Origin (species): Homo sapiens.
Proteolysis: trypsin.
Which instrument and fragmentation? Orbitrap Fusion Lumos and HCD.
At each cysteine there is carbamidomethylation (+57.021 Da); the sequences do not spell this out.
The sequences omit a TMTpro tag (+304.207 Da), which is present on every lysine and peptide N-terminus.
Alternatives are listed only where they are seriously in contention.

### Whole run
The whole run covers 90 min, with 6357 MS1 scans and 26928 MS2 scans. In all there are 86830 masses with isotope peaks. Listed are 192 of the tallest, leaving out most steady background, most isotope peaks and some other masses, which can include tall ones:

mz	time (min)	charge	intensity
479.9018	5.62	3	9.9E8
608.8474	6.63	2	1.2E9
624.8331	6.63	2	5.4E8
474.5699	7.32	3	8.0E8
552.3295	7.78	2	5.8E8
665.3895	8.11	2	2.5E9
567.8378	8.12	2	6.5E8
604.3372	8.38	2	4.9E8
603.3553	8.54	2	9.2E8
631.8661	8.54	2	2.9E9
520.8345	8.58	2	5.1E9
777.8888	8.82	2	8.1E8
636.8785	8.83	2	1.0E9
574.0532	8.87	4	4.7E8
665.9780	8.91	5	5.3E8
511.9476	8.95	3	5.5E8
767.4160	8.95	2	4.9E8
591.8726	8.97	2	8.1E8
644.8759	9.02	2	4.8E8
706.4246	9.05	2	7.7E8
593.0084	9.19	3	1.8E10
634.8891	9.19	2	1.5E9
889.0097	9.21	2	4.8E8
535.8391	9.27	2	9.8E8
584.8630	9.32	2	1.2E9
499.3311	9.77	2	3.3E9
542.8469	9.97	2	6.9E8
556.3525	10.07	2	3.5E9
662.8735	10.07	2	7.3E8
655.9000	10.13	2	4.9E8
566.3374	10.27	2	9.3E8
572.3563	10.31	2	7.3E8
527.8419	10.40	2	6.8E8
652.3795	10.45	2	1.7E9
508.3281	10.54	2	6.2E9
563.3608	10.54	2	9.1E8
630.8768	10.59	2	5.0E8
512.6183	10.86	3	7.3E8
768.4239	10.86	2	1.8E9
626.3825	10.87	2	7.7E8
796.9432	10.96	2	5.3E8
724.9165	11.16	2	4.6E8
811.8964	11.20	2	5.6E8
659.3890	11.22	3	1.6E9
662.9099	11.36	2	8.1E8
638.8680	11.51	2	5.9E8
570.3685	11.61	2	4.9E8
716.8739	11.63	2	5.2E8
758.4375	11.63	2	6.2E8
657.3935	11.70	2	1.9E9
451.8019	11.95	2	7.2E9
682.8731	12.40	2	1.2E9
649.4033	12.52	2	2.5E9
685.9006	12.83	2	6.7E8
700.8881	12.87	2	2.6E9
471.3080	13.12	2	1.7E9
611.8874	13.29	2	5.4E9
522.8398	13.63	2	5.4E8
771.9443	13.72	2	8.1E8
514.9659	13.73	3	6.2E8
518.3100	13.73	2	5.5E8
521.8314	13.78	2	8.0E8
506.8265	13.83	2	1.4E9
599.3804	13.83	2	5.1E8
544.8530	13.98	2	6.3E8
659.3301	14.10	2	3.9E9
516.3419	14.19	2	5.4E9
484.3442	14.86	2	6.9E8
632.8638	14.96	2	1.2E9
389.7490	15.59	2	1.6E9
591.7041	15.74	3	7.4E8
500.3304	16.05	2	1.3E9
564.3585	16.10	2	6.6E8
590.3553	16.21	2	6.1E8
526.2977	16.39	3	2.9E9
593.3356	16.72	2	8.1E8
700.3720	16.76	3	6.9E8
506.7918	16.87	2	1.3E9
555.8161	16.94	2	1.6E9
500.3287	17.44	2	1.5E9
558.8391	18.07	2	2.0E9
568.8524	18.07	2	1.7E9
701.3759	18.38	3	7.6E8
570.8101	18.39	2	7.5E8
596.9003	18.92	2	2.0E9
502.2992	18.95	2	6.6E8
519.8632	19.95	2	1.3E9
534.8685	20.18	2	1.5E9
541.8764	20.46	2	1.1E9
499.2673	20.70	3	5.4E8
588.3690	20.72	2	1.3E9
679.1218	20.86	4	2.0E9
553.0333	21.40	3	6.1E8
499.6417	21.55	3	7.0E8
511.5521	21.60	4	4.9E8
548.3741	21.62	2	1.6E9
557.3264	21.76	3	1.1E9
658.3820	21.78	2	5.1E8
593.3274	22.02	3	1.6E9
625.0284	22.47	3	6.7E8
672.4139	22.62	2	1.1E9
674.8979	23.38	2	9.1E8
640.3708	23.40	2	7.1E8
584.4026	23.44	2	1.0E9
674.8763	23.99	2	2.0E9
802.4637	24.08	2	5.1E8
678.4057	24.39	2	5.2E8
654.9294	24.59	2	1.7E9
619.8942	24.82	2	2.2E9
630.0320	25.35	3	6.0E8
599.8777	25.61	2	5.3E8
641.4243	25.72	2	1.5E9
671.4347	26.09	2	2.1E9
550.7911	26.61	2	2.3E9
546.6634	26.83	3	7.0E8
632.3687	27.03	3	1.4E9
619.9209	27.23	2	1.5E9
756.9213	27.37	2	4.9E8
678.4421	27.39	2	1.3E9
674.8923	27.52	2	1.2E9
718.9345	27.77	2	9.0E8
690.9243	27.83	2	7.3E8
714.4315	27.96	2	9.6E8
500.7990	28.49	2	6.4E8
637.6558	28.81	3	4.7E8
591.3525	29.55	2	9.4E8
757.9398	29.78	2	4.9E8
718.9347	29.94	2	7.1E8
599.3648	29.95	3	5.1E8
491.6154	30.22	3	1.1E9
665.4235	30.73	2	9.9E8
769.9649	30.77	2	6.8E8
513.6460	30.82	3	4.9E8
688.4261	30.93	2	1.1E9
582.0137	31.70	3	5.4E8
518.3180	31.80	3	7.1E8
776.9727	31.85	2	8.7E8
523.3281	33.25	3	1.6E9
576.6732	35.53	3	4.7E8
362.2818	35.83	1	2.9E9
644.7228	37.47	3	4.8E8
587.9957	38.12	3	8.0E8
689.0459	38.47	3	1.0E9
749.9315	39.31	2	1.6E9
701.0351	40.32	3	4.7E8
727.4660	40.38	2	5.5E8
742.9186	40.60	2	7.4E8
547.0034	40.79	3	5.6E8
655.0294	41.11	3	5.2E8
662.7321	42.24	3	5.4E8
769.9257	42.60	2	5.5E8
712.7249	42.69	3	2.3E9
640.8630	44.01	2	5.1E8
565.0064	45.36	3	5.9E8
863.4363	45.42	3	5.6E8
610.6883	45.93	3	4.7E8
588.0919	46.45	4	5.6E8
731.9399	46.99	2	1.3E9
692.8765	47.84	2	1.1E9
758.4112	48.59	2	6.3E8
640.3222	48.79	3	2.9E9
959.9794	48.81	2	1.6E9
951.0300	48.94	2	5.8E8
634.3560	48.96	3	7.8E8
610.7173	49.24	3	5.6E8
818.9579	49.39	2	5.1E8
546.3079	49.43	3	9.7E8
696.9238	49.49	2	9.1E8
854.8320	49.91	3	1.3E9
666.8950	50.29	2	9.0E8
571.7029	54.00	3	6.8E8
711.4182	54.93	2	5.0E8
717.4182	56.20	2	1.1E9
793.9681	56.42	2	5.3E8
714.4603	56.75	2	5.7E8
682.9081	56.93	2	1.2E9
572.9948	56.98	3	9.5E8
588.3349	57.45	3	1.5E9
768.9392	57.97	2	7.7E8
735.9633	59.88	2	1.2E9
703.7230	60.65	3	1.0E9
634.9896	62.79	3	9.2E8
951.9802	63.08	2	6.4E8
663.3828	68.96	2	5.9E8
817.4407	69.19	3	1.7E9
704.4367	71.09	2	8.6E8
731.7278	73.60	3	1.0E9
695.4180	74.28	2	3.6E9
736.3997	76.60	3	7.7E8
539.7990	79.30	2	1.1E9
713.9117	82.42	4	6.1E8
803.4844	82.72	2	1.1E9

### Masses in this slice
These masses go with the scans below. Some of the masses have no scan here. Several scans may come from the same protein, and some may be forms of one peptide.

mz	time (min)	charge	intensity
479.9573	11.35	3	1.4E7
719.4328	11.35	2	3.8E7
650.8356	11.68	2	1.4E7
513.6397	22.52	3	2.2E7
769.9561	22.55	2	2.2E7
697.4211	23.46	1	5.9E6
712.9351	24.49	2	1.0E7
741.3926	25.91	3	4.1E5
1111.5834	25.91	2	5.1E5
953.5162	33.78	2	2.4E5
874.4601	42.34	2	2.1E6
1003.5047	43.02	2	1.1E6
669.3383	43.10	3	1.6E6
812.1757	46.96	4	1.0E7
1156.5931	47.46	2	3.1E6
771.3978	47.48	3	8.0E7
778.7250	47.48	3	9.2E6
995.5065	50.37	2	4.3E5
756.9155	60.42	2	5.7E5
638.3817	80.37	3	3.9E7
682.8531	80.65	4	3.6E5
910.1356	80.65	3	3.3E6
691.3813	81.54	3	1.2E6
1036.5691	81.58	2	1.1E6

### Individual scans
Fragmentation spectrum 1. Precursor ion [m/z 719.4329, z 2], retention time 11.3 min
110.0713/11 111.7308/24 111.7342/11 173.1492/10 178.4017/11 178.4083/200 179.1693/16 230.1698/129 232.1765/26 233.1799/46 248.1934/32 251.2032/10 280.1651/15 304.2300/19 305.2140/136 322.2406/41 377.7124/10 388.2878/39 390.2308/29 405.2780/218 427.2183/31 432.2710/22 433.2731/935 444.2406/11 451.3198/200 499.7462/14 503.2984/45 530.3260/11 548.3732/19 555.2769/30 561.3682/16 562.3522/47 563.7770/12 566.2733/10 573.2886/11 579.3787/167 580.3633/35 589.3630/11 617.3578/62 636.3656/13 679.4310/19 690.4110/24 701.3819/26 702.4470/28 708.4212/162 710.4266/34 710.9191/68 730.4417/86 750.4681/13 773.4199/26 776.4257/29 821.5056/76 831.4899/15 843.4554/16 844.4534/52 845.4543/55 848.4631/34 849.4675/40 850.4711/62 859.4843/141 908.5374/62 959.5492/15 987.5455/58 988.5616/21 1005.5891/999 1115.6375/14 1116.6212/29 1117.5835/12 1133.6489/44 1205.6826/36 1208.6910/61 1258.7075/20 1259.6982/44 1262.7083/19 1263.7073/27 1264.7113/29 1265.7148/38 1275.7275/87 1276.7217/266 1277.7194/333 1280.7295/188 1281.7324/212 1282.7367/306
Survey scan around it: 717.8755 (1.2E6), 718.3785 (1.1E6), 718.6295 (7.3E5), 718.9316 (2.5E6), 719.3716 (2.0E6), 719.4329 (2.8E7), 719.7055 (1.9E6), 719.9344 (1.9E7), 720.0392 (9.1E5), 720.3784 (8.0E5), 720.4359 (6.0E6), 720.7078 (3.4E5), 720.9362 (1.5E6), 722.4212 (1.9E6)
Candidate: QPSLEQK, firm
Fragment matches: y1 +K (451.3198); y2 +Q (579.3787); y3 +E (708.4212); y4 +L (821.5056); y5 +S (908.5374); y6 +P (1005.5891); y6++ (503.2984); b1 +Q (433.2731); b2 +P (530.3260); b3 +S (617.3578); b4 +L (730.4417); b5 +E (859.4843); b6 +Q (987.5455); y2-H2O (561.3682); y2-NH3 (562.3522); y3-H2O (690.4110); y6-NH3 (988.5616); a1 (405.2780); a3 (589.3630); a4 (702.4470); a5 (831.4899); a6 (959.5492); prec-H2O++ (710.4266); prec-NH3++ (710.9191); PSLE internal (427.2183); PSLEQ internal (555.2769); cleaved tag (305.2140)

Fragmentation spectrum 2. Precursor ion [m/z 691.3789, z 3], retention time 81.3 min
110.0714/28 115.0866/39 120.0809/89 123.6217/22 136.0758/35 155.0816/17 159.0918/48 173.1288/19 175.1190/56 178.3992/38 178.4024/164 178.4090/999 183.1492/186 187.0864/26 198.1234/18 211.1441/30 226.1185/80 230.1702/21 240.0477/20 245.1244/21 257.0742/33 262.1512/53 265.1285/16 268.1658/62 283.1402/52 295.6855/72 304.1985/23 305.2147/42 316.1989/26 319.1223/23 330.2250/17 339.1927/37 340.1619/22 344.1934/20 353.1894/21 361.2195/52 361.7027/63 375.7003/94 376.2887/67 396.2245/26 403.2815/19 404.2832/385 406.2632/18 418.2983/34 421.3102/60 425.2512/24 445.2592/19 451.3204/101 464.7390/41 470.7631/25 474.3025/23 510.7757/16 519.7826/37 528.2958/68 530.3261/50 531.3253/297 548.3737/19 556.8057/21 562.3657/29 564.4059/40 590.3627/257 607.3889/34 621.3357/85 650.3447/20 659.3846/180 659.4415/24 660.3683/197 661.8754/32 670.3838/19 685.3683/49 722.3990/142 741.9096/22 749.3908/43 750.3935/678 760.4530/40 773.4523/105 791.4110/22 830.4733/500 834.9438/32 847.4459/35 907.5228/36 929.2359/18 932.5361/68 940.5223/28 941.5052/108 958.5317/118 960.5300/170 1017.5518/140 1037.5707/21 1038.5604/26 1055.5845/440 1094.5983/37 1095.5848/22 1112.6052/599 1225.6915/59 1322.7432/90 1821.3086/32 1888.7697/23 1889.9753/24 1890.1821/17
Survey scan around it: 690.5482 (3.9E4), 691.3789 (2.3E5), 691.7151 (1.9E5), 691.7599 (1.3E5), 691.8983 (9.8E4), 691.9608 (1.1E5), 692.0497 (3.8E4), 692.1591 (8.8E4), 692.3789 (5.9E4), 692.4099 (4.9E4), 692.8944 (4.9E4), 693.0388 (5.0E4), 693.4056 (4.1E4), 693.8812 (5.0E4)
Candidate: VWCPLGPQGLEGLVSR, firm
Fragment matches: y1 +R (175.1190); y2 +S (262.1512); y3 +V (361.2195); y4 +L (474.3025); y5 +G (531.3253); y6 +E (660.3683); y7 +L (773.4523); y8 +G (830.4733); y9 +Q (958.5317); y10 +P (1055.5845); y10++ (528.2958); y11 +G (1112.6052); y11++ (556.8057); y12 +L (1225.6915); y13 +P (1322.7432); y13++ (661.8754); b1 +V (404.2832); b2 +W (590.3627); b3 +C (750.3935); b4 +P (847.4459); b5 +L (960.5300); b6 +G (1017.5518); y2-NH3 (245.1244); y3-NH3 (344.1934); y9-H2O (940.5223); y9-NH3 (941.5052); y9-H2O++ (470.7631); y10-H2O (1037.5707); y10-NH3 (1038.5604); y10-NH3++ (519.7826); y11-H2O (1094.5983); y11-NH3 (1095.5848); a1 (376.2887); a2 (562.3657); a3 (722.3990); a5 (932.5361); GP internal (155.0816); PL-CO internal (183.1492); PQ-CO internal (198.1234); PL internal (211.1441); PQ internal (226.1185); PLG internal (268.1658); GPQ internal (283.1402); GPQG internal (340.1619); LGPQ internal (396.2245); W immonium (159.0918); cleaved tag (305.2147)

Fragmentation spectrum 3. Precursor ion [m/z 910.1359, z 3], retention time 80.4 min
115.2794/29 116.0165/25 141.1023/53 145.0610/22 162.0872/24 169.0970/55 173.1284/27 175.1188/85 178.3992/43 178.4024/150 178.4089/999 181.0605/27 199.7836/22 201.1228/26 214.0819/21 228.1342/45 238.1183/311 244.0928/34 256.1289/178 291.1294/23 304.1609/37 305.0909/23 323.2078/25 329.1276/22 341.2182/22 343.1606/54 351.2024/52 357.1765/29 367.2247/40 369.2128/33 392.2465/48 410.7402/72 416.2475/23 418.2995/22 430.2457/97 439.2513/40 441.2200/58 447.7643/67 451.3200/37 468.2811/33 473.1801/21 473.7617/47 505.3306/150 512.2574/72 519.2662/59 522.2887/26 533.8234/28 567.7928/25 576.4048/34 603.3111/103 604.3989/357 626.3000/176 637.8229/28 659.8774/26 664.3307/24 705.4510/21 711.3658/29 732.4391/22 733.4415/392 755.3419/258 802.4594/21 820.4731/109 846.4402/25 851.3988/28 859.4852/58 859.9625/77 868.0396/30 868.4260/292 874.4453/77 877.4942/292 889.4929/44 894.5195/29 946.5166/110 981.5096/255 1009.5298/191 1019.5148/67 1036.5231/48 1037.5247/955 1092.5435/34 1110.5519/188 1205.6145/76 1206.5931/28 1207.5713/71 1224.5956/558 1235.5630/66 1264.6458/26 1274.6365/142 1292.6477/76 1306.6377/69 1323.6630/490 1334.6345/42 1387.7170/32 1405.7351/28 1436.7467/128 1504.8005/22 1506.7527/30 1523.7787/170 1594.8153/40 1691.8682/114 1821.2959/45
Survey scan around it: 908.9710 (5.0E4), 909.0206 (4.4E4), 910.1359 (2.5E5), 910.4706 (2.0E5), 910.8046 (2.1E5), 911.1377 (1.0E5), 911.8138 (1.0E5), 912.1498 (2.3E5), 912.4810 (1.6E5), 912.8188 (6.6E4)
Candidate: SLVESGCPASIVNELIENAHER, firm
Fragment matches: y1 +R (175.1188); y2 +E (304.1609); y3 +H (441.2200); y4 +A (512.2574); y5 +N (626.3000); y6 +E (755.3419); y7 +I (868.4260); y8 +L (981.5096); y9 +E (1110.5519); y10 +N (1224.5956); y11 +V (1323.6630); y12 +I (1436.7467); y13 +S (1523.7787); y14 +A (1594.8153); y15 +P (1691.8682); y15++ (846.4402); b1 +S (392.2465); b2 +L (505.3306); b3 +V (604.3989); b4 +E (733.4415); b5 +S (820.4731); b6 +G (877.4942); b7 +C (1037.5247); b9 +PA (1205.6145); b10 +S (1292.6477); b11 +I (1405.7351); b12 +V (1504.8005); y7-NH3 (851.3988); y9-H2O (1092.5435); y10-H2O (1206.5931); y10-NH3 (1207.5713); y11-NH3 (1306.6377); y13-NH3 (1506.7527); b5-H2O (802.4594); b6-H2O (859.4852); b7-H2O (1019.5148); b10-H2O (1274.6365); b11-H2O (1387.7170); a3 (576.4048); a4 (705.4510); a7 (1009.5298); a10 (1264.6458); PA-CO internal (141.1023); SG internal (145.0610); PA internal (169.0970); SI-CO internal (173.1284); SI internal (201.1228); PAS-H2O internal (238.1183); NE internal (244.0928); PAS internal (256.1289); SGC internal (305.0909); CPA internal (329.1276); VNE internal (343.1606); NEL internal (357.1765); PASI internal (369.2128); PASIV internal (468.2811)

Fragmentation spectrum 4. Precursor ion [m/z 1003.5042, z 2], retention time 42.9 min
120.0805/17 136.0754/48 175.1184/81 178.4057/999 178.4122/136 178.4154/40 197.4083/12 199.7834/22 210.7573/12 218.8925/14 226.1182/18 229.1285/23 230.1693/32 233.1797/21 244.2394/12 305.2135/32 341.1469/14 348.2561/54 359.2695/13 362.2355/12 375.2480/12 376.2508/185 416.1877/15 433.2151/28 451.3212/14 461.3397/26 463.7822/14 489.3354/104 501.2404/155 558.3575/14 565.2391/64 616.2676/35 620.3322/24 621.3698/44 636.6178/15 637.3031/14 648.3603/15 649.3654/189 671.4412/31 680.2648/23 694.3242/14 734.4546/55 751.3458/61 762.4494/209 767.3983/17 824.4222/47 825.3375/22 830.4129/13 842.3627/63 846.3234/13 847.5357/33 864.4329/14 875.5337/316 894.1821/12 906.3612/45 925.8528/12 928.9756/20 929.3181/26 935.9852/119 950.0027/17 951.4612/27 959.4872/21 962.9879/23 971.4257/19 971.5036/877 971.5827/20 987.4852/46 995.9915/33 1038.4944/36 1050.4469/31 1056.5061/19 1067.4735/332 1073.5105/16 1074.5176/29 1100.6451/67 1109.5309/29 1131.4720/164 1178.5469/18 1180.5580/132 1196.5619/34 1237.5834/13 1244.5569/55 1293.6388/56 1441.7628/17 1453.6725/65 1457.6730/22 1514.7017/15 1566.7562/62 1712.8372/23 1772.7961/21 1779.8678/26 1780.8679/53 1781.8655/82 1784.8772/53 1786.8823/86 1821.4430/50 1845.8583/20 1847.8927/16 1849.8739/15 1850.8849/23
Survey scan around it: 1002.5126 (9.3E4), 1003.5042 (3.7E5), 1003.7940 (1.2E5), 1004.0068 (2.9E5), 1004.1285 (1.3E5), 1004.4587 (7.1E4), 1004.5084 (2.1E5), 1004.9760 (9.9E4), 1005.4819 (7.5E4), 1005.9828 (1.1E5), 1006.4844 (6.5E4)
Candidate: ALCILPQPEDM(+15.99)NER, firm
Fragment matches: y1 +R (175.1184); y4 +M(+15.99)NE (565.2391); y5 +D (680.2648); y7 +PE (906.3612); y9 +PQ (1131.4720); y10 +L (1244.5569); b1 +A (376.2508); b2 +L (489.3354); b3 +C (649.3654); b4 +I (762.4494); b5 +L (875.5337); b7 +PQ (1100.6451); b10 +PED (1441.7628); y4-CH4SO (501.2404); y5-CH4SO (616.2676); y7-CH4SO (842.3627); y9-CH4SO (1067.4735); y10-CH4SO (1180.5580); y11-CH4SO (1293.6388); y12-CH4SO (1453.6725); y13-CH4SO (1566.7562); a1 (348.2561); a2 (461.3397); a3 (621.3698); a4 (734.4546); a5 (847.5357); prec-CH4SO++ (971.5036); cleaved tag (305.2135)

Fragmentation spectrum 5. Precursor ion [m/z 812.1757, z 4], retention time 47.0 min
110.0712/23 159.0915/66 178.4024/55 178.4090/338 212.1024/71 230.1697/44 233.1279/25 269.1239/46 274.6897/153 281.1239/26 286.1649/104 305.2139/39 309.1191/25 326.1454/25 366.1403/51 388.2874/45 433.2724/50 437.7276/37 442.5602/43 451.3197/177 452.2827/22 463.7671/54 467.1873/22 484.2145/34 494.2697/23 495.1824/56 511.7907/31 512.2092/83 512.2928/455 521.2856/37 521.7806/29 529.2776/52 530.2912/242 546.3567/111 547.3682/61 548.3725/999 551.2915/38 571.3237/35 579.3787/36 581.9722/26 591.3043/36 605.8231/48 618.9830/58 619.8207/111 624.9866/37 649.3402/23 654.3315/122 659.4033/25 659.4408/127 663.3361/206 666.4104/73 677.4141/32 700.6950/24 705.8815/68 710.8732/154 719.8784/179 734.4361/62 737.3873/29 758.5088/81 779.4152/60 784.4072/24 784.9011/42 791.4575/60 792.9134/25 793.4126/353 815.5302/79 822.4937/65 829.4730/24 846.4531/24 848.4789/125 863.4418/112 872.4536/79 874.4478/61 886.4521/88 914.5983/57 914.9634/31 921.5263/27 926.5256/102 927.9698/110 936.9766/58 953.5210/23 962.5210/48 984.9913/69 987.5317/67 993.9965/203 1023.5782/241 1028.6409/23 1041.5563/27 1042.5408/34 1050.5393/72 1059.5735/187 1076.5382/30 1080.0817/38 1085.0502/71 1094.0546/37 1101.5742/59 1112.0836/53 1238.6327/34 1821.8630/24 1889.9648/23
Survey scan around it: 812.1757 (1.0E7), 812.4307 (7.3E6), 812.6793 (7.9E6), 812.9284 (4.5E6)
Candidate: FNGGGHINHSIFWTNLSPNGGGEPK, firm
Fragment matches: y1 +K (451.3197); y2 +P (548.3725); y2++ (274.6897); y3 +E (677.4141); y4 +G (734.4361); y5 +G (791.4575); y6 +G (848.4789); y7 +N (962.5210); y8 +P (1059.5735); y8++ (530.2912); b1 +F (452.2827); b5 (737.3873); b6 +H (874.4478); b6++ (437.7276); b7 +I (987.5317); b7++ (494.2697); b8 +N (1101.5742); b8++ (551.2915); b9 +H (1238.6327); b9++ (619.8207); b10++ +S (663.3361); b10+++ (442.5602); b11++ +I (719.8784); b12++ +F (793.4126); b12+++ (529.2776); b13++ +W (886.4521); b13+++ (591.3043); b14++ +T (936.9766); b14+++ (624.9866); b15++ +N (993.9965); b16++ +L (1050.5393); b16+++ (700.6950); b17++ +S (1094.0546); y3-H2O (659.4033); y8-H2O (1041.5563); y8-NH3 (1042.5408); y8-H2O++ (521.2856); y8-NH3++ (521.7806); b10-H2O++ (654.3315); b11-H2O++ (710.8732); b12-H2O++ (784.4072); b12-NH3++ (784.9011); b14-H2O++ (927.9698); b15-H2O++ (984.9913); b17-H2O++ (1085.0502); a6 (846.4531); PN internal (212.1024); PNG internal (269.1239); PNGG internal (326.1454); PNGGGE internal (512.2092); H immonium (110.0712); W immonium (159.0915); cleaved tag (305.2139)

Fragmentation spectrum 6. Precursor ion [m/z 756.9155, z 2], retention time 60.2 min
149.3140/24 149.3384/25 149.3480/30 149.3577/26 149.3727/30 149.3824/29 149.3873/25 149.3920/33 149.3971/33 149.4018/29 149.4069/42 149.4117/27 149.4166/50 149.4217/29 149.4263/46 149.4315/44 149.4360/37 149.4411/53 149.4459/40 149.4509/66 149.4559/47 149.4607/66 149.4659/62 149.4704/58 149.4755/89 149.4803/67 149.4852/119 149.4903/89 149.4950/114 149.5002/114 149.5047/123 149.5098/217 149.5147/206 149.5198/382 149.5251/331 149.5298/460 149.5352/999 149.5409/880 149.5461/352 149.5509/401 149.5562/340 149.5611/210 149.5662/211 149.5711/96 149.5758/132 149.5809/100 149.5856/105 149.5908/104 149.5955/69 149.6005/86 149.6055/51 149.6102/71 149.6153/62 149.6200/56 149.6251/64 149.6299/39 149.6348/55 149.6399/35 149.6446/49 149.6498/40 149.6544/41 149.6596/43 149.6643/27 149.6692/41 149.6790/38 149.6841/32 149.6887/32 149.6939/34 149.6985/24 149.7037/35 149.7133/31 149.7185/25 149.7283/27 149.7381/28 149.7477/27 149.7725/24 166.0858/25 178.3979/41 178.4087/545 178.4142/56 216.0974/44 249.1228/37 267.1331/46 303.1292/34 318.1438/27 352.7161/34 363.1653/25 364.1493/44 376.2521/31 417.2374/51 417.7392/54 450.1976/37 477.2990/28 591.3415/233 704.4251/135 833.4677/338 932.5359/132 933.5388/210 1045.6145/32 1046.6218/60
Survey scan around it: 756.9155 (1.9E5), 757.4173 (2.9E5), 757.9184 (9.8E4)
Candidate: ATNIEVLSNTF, good
Fragment matches: y1 +F (166.0858); y2 +T (267.1331); b1 +A (376.2521); b2 +T (477.2990); b3 +N (591.3415); b4 +I (704.4251); b5 +E (833.4677); b6 +V (932.5359); b7 +L (1045.6145); y2-H2O (249.1228); y3-H2O (363.1653); y3-NH3 (364.1493); y4-H2O (450.1976)

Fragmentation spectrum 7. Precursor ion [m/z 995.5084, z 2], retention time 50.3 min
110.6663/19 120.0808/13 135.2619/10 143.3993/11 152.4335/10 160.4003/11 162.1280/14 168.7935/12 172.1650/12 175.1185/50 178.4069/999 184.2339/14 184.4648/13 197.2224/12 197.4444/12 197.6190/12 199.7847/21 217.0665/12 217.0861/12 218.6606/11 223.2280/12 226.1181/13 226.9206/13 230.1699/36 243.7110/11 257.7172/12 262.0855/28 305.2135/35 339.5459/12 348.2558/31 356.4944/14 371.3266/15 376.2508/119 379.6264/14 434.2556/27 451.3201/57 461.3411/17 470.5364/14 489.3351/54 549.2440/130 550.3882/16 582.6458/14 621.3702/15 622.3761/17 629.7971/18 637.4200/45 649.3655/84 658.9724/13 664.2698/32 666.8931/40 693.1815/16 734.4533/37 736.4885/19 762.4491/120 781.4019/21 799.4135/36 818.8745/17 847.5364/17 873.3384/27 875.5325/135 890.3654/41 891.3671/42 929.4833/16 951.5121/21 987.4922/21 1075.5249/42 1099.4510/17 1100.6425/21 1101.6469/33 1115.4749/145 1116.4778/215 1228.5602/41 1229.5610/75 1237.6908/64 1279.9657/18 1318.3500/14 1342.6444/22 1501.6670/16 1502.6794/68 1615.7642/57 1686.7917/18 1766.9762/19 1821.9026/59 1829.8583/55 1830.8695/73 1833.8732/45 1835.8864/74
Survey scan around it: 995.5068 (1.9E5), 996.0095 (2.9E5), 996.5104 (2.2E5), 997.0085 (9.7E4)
Relative to scan 4, this peptide measures about 15.99 Da lighter. Shared peaks include that scan's b1, b2, b3, b4, b5, b7 and y1. Moved by the same mass: that scan's y4 to 549.2440, y5 to 664.2698, y7 to 890.3654, y9 to 1115.4749, y10 to 1228.5602.
Candidate: ALCILPQPEDMNER, firm
Fragment matches: y1 +R (175.1185); y4 +MNE (549.2440); y5 +D (664.2698); y7 +PE (890.3654); y9 +PQ (1115.4749); y10 +L (1228.5602); y12 +CI (1501.6670); b1 +A (376.2508); b2 +L (489.3351); b3 +C (649.3655); b4 +I (762.4491); b5 +L (875.5325); b7 +PQ (1100.6425); y7-NH3 (873.3384); a1 (348.2558); a2 (461.3411); a3 (621.3702); a4 (734.4533); a5 (847.5364); cleaved tag (305.2135); y7 isotope (891.3671)

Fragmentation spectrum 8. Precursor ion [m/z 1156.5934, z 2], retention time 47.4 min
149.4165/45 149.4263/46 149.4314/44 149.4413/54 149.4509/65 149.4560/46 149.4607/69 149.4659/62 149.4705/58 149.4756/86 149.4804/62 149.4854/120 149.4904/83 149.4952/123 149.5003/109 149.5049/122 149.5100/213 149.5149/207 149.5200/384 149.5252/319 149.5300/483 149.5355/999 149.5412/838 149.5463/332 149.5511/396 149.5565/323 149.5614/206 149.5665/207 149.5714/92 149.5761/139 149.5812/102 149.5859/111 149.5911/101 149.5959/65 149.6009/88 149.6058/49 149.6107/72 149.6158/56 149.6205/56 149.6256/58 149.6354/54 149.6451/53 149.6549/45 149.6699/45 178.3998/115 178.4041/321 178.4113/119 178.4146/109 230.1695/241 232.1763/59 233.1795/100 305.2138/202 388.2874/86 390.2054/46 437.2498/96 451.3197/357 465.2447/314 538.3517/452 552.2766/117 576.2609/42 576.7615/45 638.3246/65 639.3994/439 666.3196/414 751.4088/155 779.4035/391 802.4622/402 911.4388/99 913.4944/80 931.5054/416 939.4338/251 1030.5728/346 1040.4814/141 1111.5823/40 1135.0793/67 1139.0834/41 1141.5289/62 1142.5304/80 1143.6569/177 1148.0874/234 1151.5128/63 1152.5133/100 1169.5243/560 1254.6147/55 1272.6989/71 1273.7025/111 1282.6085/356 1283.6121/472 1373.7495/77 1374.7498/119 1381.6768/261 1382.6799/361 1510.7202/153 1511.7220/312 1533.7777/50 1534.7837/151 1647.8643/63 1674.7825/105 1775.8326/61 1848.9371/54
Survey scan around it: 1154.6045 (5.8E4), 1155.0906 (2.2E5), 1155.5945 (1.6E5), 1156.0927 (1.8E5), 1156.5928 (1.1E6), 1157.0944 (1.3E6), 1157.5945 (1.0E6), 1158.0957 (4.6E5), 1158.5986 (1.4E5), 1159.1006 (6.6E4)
Candidate: CSNLCTEIVEYTSK, firm
Fragment matches: y1 +K (451.3197); y2 +S (538.3517); y3 +T (639.3994); y4 +Y (802.4622); y5 +E (931.5054); y6 +V (1030.5728); y7 +I (1143.6569); y8 +E (1272.6989); y9 +T (1373.7495); y10 +C (1533.7777); b1 +C (465.2447); b2 +S (552.2766); b3 +N (666.3196); b4 +L (779.4035); b5 +C (939.4338); b6 +T (1040.4814); b7 +E (1169.5243); b8 +I (1282.6085); b9 +V (1381.6768); b10 +E (1510.7202); y5-H2O (913.4944); b7-H2O (1151.5128); a1 (437.2498); a3 (638.3246); a4 (751.4088); a5 (911.4388); a7 (1141.5289); a8 (1254.6147); prec-NH3++ (1148.0874); cleaved tag (305.2138); a7 isotope (1142.5304); b8 isotope (1283.6121); y9 isotope (1374.7498); b9 isotope (1382.6799)

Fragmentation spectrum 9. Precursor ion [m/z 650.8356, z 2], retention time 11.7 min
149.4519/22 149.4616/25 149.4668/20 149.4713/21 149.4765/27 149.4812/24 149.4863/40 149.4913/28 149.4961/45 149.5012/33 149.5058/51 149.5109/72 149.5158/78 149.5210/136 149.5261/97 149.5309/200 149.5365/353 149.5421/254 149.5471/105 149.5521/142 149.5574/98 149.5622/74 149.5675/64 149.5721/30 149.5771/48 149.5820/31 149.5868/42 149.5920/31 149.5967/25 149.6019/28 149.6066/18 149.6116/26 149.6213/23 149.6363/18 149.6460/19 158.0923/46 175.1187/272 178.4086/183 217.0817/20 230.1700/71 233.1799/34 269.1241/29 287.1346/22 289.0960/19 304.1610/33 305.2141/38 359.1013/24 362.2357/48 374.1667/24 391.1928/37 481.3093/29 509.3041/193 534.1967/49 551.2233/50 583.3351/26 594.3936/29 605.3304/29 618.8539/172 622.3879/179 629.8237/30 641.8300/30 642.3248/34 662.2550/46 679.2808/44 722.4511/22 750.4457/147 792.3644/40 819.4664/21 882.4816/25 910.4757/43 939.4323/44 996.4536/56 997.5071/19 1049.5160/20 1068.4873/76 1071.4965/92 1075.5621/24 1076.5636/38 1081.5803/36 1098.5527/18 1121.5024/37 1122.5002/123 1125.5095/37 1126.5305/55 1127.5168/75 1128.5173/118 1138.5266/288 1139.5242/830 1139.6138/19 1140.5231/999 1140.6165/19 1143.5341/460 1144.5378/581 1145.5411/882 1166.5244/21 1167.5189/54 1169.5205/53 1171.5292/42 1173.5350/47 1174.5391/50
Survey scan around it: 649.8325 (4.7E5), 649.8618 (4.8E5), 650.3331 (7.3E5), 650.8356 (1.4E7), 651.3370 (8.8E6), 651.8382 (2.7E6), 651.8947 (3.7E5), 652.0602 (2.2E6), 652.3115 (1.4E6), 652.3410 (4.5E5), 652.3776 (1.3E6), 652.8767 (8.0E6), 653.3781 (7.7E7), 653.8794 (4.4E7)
Candidate: GFIQCSER, firm
Fragment matches: y1 +R (175.1187); y2 +E (304.1610); y3 +S (391.1928); y4 +C (551.2233); y5 +Q (679.2808); y6 +I (792.3644); y7 +F (939.4323); b1 +G (362.2357); b2 +F (509.3041); b3 +I (622.3879); b4 +Q (750.4457); b5 +C (910.4757); b6 +S (997.5071); y1-NH3 (158.0923); y2-NH3 (287.1346); y3-NH3 (374.1667); y4-NH3 (534.1967); y5-NH3 (662.2550); a2 (481.3093); a3 (594.3936); a4 (722.4511); a5 (882.4816); prec-H2O++ (641.8300); prec-NH3++ (642.3248); cleaved tag (305.2141)

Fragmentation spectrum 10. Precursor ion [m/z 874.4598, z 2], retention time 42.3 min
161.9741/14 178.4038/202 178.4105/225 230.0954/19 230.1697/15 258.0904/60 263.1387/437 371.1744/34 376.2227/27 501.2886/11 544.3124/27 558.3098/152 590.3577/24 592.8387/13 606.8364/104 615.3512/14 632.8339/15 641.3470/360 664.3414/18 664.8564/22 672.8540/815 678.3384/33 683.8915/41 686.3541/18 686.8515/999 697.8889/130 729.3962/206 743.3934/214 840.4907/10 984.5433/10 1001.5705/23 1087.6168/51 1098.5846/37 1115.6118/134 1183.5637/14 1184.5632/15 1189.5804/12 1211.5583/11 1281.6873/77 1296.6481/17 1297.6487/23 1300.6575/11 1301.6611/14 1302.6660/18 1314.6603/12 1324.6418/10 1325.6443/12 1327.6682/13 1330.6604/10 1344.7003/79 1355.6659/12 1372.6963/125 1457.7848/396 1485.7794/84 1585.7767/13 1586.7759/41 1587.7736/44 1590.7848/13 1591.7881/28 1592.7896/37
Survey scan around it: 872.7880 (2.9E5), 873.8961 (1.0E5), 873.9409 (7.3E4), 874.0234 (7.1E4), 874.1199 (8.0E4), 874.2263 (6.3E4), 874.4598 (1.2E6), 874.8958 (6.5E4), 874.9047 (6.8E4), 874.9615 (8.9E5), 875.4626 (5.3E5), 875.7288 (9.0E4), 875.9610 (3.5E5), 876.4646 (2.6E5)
Candidate: ERPGLGSNPCIPF, firm
Fragment matches: y2 +PF (263.1387); y3 +I (376.2227); y12 (1314.6603); b2 +ER (590.3577); b7 (1001.5705); b7++ (501.2886); b8 +N (1115.6118); b8++ (558.3098); b9++ +P (606.8364); b10 +C (1372.6963); b10++ (686.8515); b11 +I (1485.7794); b11++ (743.3934); y12-H2O (1296.6481); b5-NH3 (840.4907); b7-NH3 (984.5433); b8-NH3 (1098.5846); b10-NH3 (1355.6659); b10-NH3++ (678.3384); a8 (1087.6168); a10 (1344.7003); a11 (1457.7848); PC-CO internal (230.0954); PC internal (258.0904); PCI internal (371.1744); y12-H2O isotope (1297.6487)

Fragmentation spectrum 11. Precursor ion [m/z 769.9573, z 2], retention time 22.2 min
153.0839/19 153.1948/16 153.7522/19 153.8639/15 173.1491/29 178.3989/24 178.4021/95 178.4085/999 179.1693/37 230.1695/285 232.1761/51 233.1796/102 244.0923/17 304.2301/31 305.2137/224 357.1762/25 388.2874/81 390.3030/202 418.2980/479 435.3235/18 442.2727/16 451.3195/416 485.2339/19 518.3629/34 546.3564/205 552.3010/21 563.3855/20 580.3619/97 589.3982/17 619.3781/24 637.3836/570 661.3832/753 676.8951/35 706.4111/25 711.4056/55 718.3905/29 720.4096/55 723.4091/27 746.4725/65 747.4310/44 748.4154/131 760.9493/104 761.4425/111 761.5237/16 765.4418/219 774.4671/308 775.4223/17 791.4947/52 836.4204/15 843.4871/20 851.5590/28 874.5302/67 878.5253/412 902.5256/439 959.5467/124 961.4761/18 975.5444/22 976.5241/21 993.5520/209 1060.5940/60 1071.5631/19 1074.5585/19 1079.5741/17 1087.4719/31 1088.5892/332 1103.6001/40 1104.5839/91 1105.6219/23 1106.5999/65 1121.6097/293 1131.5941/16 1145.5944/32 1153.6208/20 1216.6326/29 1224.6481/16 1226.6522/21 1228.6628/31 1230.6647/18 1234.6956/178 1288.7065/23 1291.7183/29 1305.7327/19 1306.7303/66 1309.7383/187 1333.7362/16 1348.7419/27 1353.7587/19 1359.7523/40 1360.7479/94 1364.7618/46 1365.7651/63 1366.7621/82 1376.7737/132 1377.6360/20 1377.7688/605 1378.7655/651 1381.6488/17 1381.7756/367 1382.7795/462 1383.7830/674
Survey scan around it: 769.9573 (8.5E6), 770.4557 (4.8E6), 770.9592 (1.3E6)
Candidate: LQDLQGEK, firm
Fragment matches: y1 +K (451.3195); y2 +E (580.3619); y3 +G (637.3836); y4 +Q (765.4418); y5 +L (878.5253); y6 +D (993.5520); y7 +Q (1121.6097); b1 +L (418.2980); b2 +Q (546.3564); b3 +D (661.3832); b4 +L (774.4671); b5 +Q (902.5256); b6 +G (959.5467); b7 +E (1088.5892); y3-H2O (619.3781); y4-H2O (747.4310); y4-NH3 (748.4154); y6-H2O (975.5444); y6-NH3 (976.5241); y7-H2O (1103.6001); y7-NH3 (1104.5839); y7-H2O++ (552.3010); b7-NH3 (1071.5631); a1 (390.3030); a2 (518.3629); a4 (746.4725); a5 (874.5302); a7 (1060.5940); prec-H2O++ (760.9493); prec-NH3++ (761.4425); QD internal (244.0923); QDL internal (357.1762); QDLQ internal (485.2339); cleaved tag (305.2137)

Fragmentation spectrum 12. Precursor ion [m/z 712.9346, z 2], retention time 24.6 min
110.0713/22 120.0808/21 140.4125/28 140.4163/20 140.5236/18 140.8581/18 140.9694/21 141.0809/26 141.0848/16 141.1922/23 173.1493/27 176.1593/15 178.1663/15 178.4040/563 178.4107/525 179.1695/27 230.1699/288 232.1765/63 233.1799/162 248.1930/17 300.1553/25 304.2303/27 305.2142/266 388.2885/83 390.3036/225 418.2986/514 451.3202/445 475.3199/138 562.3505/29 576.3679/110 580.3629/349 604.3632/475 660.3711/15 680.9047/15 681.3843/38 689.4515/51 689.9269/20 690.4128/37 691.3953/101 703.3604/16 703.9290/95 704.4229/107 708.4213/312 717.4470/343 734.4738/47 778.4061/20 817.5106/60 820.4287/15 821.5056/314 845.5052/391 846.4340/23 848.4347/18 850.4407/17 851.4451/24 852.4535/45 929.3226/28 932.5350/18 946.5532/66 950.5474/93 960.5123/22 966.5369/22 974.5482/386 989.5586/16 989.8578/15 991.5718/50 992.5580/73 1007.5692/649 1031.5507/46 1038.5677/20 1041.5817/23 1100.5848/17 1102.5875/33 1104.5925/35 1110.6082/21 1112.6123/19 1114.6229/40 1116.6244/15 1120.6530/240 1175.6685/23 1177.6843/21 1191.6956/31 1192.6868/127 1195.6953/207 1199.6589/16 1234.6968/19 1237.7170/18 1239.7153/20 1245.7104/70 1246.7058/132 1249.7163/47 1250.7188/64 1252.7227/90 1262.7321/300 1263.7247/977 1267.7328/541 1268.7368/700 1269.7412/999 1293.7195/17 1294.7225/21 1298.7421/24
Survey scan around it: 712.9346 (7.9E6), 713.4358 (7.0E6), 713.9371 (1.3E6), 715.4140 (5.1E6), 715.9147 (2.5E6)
Candidate: LGELQEK, firm
Fragment matches: y1 +K (451.3202); y2 +E (580.3629); y3 +Q (708.4213); y4 +L (821.5056); y5 +E (950.5474); y6 +G (1007.5692); b1 +L (418.2986); b2 +G (475.3199); b3 +E (604.3632); b4 +L (717.4470); b5 +Q (845.5052); b6 +E (974.5482); y2-H2O (562.3505); y3-H2O (690.4128); y3-NH3 (691.3953); y5-H2O (932.5350); y6-H2O (989.5586); a1 (390.3036); a3 (576.3679); a4 (689.4515); a5 (817.5106); a6 (946.5532); prec-H2O++ (703.9290); prec-NH3++ (704.4229); GEL internal (300.1553); cleaved tag (305.2142)

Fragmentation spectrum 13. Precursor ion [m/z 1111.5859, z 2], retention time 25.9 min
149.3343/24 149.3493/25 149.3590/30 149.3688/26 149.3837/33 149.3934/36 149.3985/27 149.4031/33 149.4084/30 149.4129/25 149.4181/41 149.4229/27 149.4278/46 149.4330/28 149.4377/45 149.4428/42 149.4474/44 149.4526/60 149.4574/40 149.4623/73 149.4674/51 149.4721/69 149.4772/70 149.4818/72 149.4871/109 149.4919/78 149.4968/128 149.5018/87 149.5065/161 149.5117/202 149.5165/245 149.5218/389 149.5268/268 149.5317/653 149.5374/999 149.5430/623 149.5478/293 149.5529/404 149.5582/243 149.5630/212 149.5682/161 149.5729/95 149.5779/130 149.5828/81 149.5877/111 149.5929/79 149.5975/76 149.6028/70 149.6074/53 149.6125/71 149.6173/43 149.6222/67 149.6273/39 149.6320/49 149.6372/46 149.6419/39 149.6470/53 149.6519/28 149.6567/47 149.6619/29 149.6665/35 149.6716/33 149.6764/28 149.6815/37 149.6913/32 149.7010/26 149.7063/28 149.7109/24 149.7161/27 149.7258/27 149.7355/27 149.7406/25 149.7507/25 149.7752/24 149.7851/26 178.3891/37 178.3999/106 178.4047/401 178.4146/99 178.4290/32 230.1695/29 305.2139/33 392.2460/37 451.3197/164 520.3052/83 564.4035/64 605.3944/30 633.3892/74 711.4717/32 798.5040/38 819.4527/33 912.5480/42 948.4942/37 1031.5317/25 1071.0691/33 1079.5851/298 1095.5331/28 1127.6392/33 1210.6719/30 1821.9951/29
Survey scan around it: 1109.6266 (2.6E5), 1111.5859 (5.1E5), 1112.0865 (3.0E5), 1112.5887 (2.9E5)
Candidate: SQIGEEM(+15.99)SQNSFIK, good
Fragment matches: y1 +K (451.3197); y2 +I (564.4035); y3 +F (711.4717); y4 +S (798.5040); y5 +N (912.5480); y7 +SQ (1127.6392); b1 +S (392.2460); b2 +Q (520.3052); b3 +I (633.3892); b5 +GE (819.4527); b6 +E (948.4942); b7 +M(+15.99) (1095.5331); y8-CH4SO (1210.6719); b7-CH4SO (1031.5317); a3 (605.3944); prec-CH4SO++ (1079.5851); cleaved tag (305.2139)

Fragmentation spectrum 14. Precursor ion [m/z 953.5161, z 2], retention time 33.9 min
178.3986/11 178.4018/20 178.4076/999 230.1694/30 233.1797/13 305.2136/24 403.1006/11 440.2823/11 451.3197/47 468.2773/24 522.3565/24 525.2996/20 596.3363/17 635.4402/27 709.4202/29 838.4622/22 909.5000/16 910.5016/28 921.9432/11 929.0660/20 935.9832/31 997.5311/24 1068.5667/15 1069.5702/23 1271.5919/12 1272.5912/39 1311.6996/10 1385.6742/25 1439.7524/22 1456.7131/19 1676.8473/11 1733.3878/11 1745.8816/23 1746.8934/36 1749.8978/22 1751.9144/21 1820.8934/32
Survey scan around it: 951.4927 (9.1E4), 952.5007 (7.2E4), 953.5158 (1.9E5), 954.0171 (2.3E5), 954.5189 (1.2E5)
Candidate: YGALEASCDLAK, firm
Fragment matches: y1 +K (451.3197); y2 +A (522.3565); y3 +L (635.4402); y5 +CD (910.5016); y6 +S (997.5311); y7 +A (1068.5667); b1 +Y (468.2773); b2 +G (525.2996); b3 +A (596.3363); b4 +L (709.4202); b5 +E (838.4622); b6 +A (909.5000); b9 +SCD (1271.5919); a1 (440.2823); cleaved tag (305.2136)

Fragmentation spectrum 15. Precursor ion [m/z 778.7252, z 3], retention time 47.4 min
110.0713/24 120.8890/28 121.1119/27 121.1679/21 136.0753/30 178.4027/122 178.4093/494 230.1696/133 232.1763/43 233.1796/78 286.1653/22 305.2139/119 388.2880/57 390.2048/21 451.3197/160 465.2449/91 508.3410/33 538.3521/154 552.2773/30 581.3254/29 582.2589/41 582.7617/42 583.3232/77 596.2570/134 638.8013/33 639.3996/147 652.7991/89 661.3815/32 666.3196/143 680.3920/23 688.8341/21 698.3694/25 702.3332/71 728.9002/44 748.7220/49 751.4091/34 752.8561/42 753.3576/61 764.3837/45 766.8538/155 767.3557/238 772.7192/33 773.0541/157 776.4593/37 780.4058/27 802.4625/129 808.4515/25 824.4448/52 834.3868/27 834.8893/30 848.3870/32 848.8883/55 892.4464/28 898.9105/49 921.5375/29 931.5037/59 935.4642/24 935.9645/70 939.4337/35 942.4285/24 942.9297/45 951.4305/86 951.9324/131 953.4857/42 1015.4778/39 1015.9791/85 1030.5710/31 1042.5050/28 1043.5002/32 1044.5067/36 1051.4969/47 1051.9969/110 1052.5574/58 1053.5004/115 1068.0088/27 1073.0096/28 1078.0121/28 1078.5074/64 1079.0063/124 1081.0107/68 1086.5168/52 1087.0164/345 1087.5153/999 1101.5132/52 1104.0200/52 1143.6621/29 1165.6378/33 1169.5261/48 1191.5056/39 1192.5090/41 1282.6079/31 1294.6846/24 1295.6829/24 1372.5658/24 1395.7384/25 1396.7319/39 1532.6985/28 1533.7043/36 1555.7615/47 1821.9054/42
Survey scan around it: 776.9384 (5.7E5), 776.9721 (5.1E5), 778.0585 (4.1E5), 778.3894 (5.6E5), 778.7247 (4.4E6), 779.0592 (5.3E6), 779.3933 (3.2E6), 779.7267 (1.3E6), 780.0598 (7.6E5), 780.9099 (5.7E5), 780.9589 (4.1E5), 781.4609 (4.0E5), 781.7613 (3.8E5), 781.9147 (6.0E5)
Candidate: unassigned

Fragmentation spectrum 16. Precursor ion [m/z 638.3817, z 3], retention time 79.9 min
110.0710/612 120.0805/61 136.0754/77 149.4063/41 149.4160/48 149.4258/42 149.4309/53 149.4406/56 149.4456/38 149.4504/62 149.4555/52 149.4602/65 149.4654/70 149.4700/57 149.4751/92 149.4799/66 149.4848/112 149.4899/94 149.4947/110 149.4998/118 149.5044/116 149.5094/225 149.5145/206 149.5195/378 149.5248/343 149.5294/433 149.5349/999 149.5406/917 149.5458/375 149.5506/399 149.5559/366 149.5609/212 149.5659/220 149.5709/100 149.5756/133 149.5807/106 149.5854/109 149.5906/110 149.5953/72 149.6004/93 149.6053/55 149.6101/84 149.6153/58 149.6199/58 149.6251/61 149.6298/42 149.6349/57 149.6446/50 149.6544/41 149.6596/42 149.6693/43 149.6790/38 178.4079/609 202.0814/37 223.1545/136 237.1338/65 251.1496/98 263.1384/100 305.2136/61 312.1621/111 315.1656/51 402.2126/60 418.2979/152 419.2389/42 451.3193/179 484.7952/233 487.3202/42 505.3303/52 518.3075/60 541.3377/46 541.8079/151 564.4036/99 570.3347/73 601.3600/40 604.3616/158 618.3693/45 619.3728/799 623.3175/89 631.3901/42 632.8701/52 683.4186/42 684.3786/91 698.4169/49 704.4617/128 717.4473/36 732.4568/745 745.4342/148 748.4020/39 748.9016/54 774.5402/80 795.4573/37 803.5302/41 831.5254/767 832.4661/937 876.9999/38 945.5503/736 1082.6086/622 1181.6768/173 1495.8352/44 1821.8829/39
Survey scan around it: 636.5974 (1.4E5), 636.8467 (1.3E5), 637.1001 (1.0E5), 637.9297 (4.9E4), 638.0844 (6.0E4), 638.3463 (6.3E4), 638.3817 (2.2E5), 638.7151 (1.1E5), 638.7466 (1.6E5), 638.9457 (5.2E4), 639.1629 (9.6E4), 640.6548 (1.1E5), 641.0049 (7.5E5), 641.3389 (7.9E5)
Candidate: ISNIVHISNLVRPF, firm
Fragment matches: y2 +PF (263.1384); y3 +R (419.2389); y4 +V (518.3075); y5 +L (631.3901); y6 +N (745.4342); y7 +S (832.4661); y8 +I (945.5503); y9 +H (1082.6086); y9++ (541.8079); y10 +V (1181.6768); y13 +SNI (1495.8352); b1 +I (418.2979); b2 +S (505.3303); b3 +N (619.3728); b4 +I (732.4568); b5 +V (831.5254); b6++ +H (484.7952); b7++ +I (541.3377); b10++ +SNL (698.4169); y3-NH3 (402.2126); b2-H2O (487.3202); b3-H2O (601.3600); b9-H2O++ (632.8701); a4 (704.4617); a5 (803.5302); SN internal (202.0814); HI-CO internal (223.1545); VH internal (237.1338); HI internal (251.1496); SNI internal (315.1656); H immonium (110.0710); F immonium (120.0805); cleaved tag (305.2136)

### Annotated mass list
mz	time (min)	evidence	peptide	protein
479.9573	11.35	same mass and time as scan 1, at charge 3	QPSLEQK	ACIN1
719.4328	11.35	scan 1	QPSLEQK	ACIN1
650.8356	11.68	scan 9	GFIQCSER	CSDE1
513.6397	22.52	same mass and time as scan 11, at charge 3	LQDLQGEK	DIAPH1
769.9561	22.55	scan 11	LQDLQGEK	DIAPH1
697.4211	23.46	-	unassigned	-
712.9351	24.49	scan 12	LGELQEK	GOLGA2
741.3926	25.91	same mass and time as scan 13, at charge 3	SQIGEEM(+15.99)SQNSFIK	ACIN1
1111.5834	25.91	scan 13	SQIGEEM(+15.99)SQNSFIK	ACIN1
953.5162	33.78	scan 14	YGALEASCDLAK	RRM1
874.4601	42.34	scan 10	ERPGLGSNPCIPF	GOLGA2
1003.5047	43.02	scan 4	ALCILPQPEDM(+15.99)NER	DIAPH1
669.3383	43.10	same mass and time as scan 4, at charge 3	ALCILPQPEDM(+15.99)NER	DIAPH1
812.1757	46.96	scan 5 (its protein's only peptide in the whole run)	FNGGGHINHSIFWTNLSPNGGGEPK	SOD2 (rests on one peptide)
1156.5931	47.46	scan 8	CSNLCTEIVEYTSK	RRM1
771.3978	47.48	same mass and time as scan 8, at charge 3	CSNLCTEIVEYTSK	RRM1
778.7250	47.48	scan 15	unassigned	-
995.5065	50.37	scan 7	ALCILPQPEDMNER	DIAPH1
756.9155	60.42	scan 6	ATNIEVLSNTF	CSDE1
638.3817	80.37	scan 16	ISNIVHISNLVRPF	ACIN1
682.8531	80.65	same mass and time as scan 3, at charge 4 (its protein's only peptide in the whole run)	SLVESGCPASIVNELIENAHER	RNF41 (rests on one peptide)
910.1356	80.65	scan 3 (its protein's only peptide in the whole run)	SLVESGCPASIVNELIENAHER	RNF41 (rests on one peptide)
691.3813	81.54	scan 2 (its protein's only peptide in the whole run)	VWCPLGPQGLEGLVSR	AP5B1 (rests on one peptide)
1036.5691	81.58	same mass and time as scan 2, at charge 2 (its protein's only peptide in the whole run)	VWCPLGPQGLEGLVSR	AP5B1 (rests on one peptide)

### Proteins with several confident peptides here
- Scans 1, 13 and 16: 3 peptides of Apoptotic chromatin condensation inducer in the nucleus (ACIN1, Q9UKV3). These scans cover residues 125-138, 549-555 and 1010-1023 of its 1341 residues.
- Scans 4, 7 and 11: 2 peptides of Protein diaphanous homolog 1 (DIAPH1, O60610). These scans cover residues 265-278 and 513-520 of its 1272 residues.
- Scans 6 and 9: 2 peptides of Cold shock domain-containing protein E1 (CSDE1, O75534). These scans cover residues 38-45 and 331-341 of its 798 residues.
- Scans 8 and 14: 2 peptides of Ribonucleoside-diphosphate reductase large subunit (RRM1, P23921). These scans cover residues 425-438 and 537-548 of its 792 residues.
- Scans 10 and 12: 2 peptides of Golgin subfamily A member 2 (GOLGA2, Q08379). These scans cover residues 584-590 and 975-987 of its 1002 residues.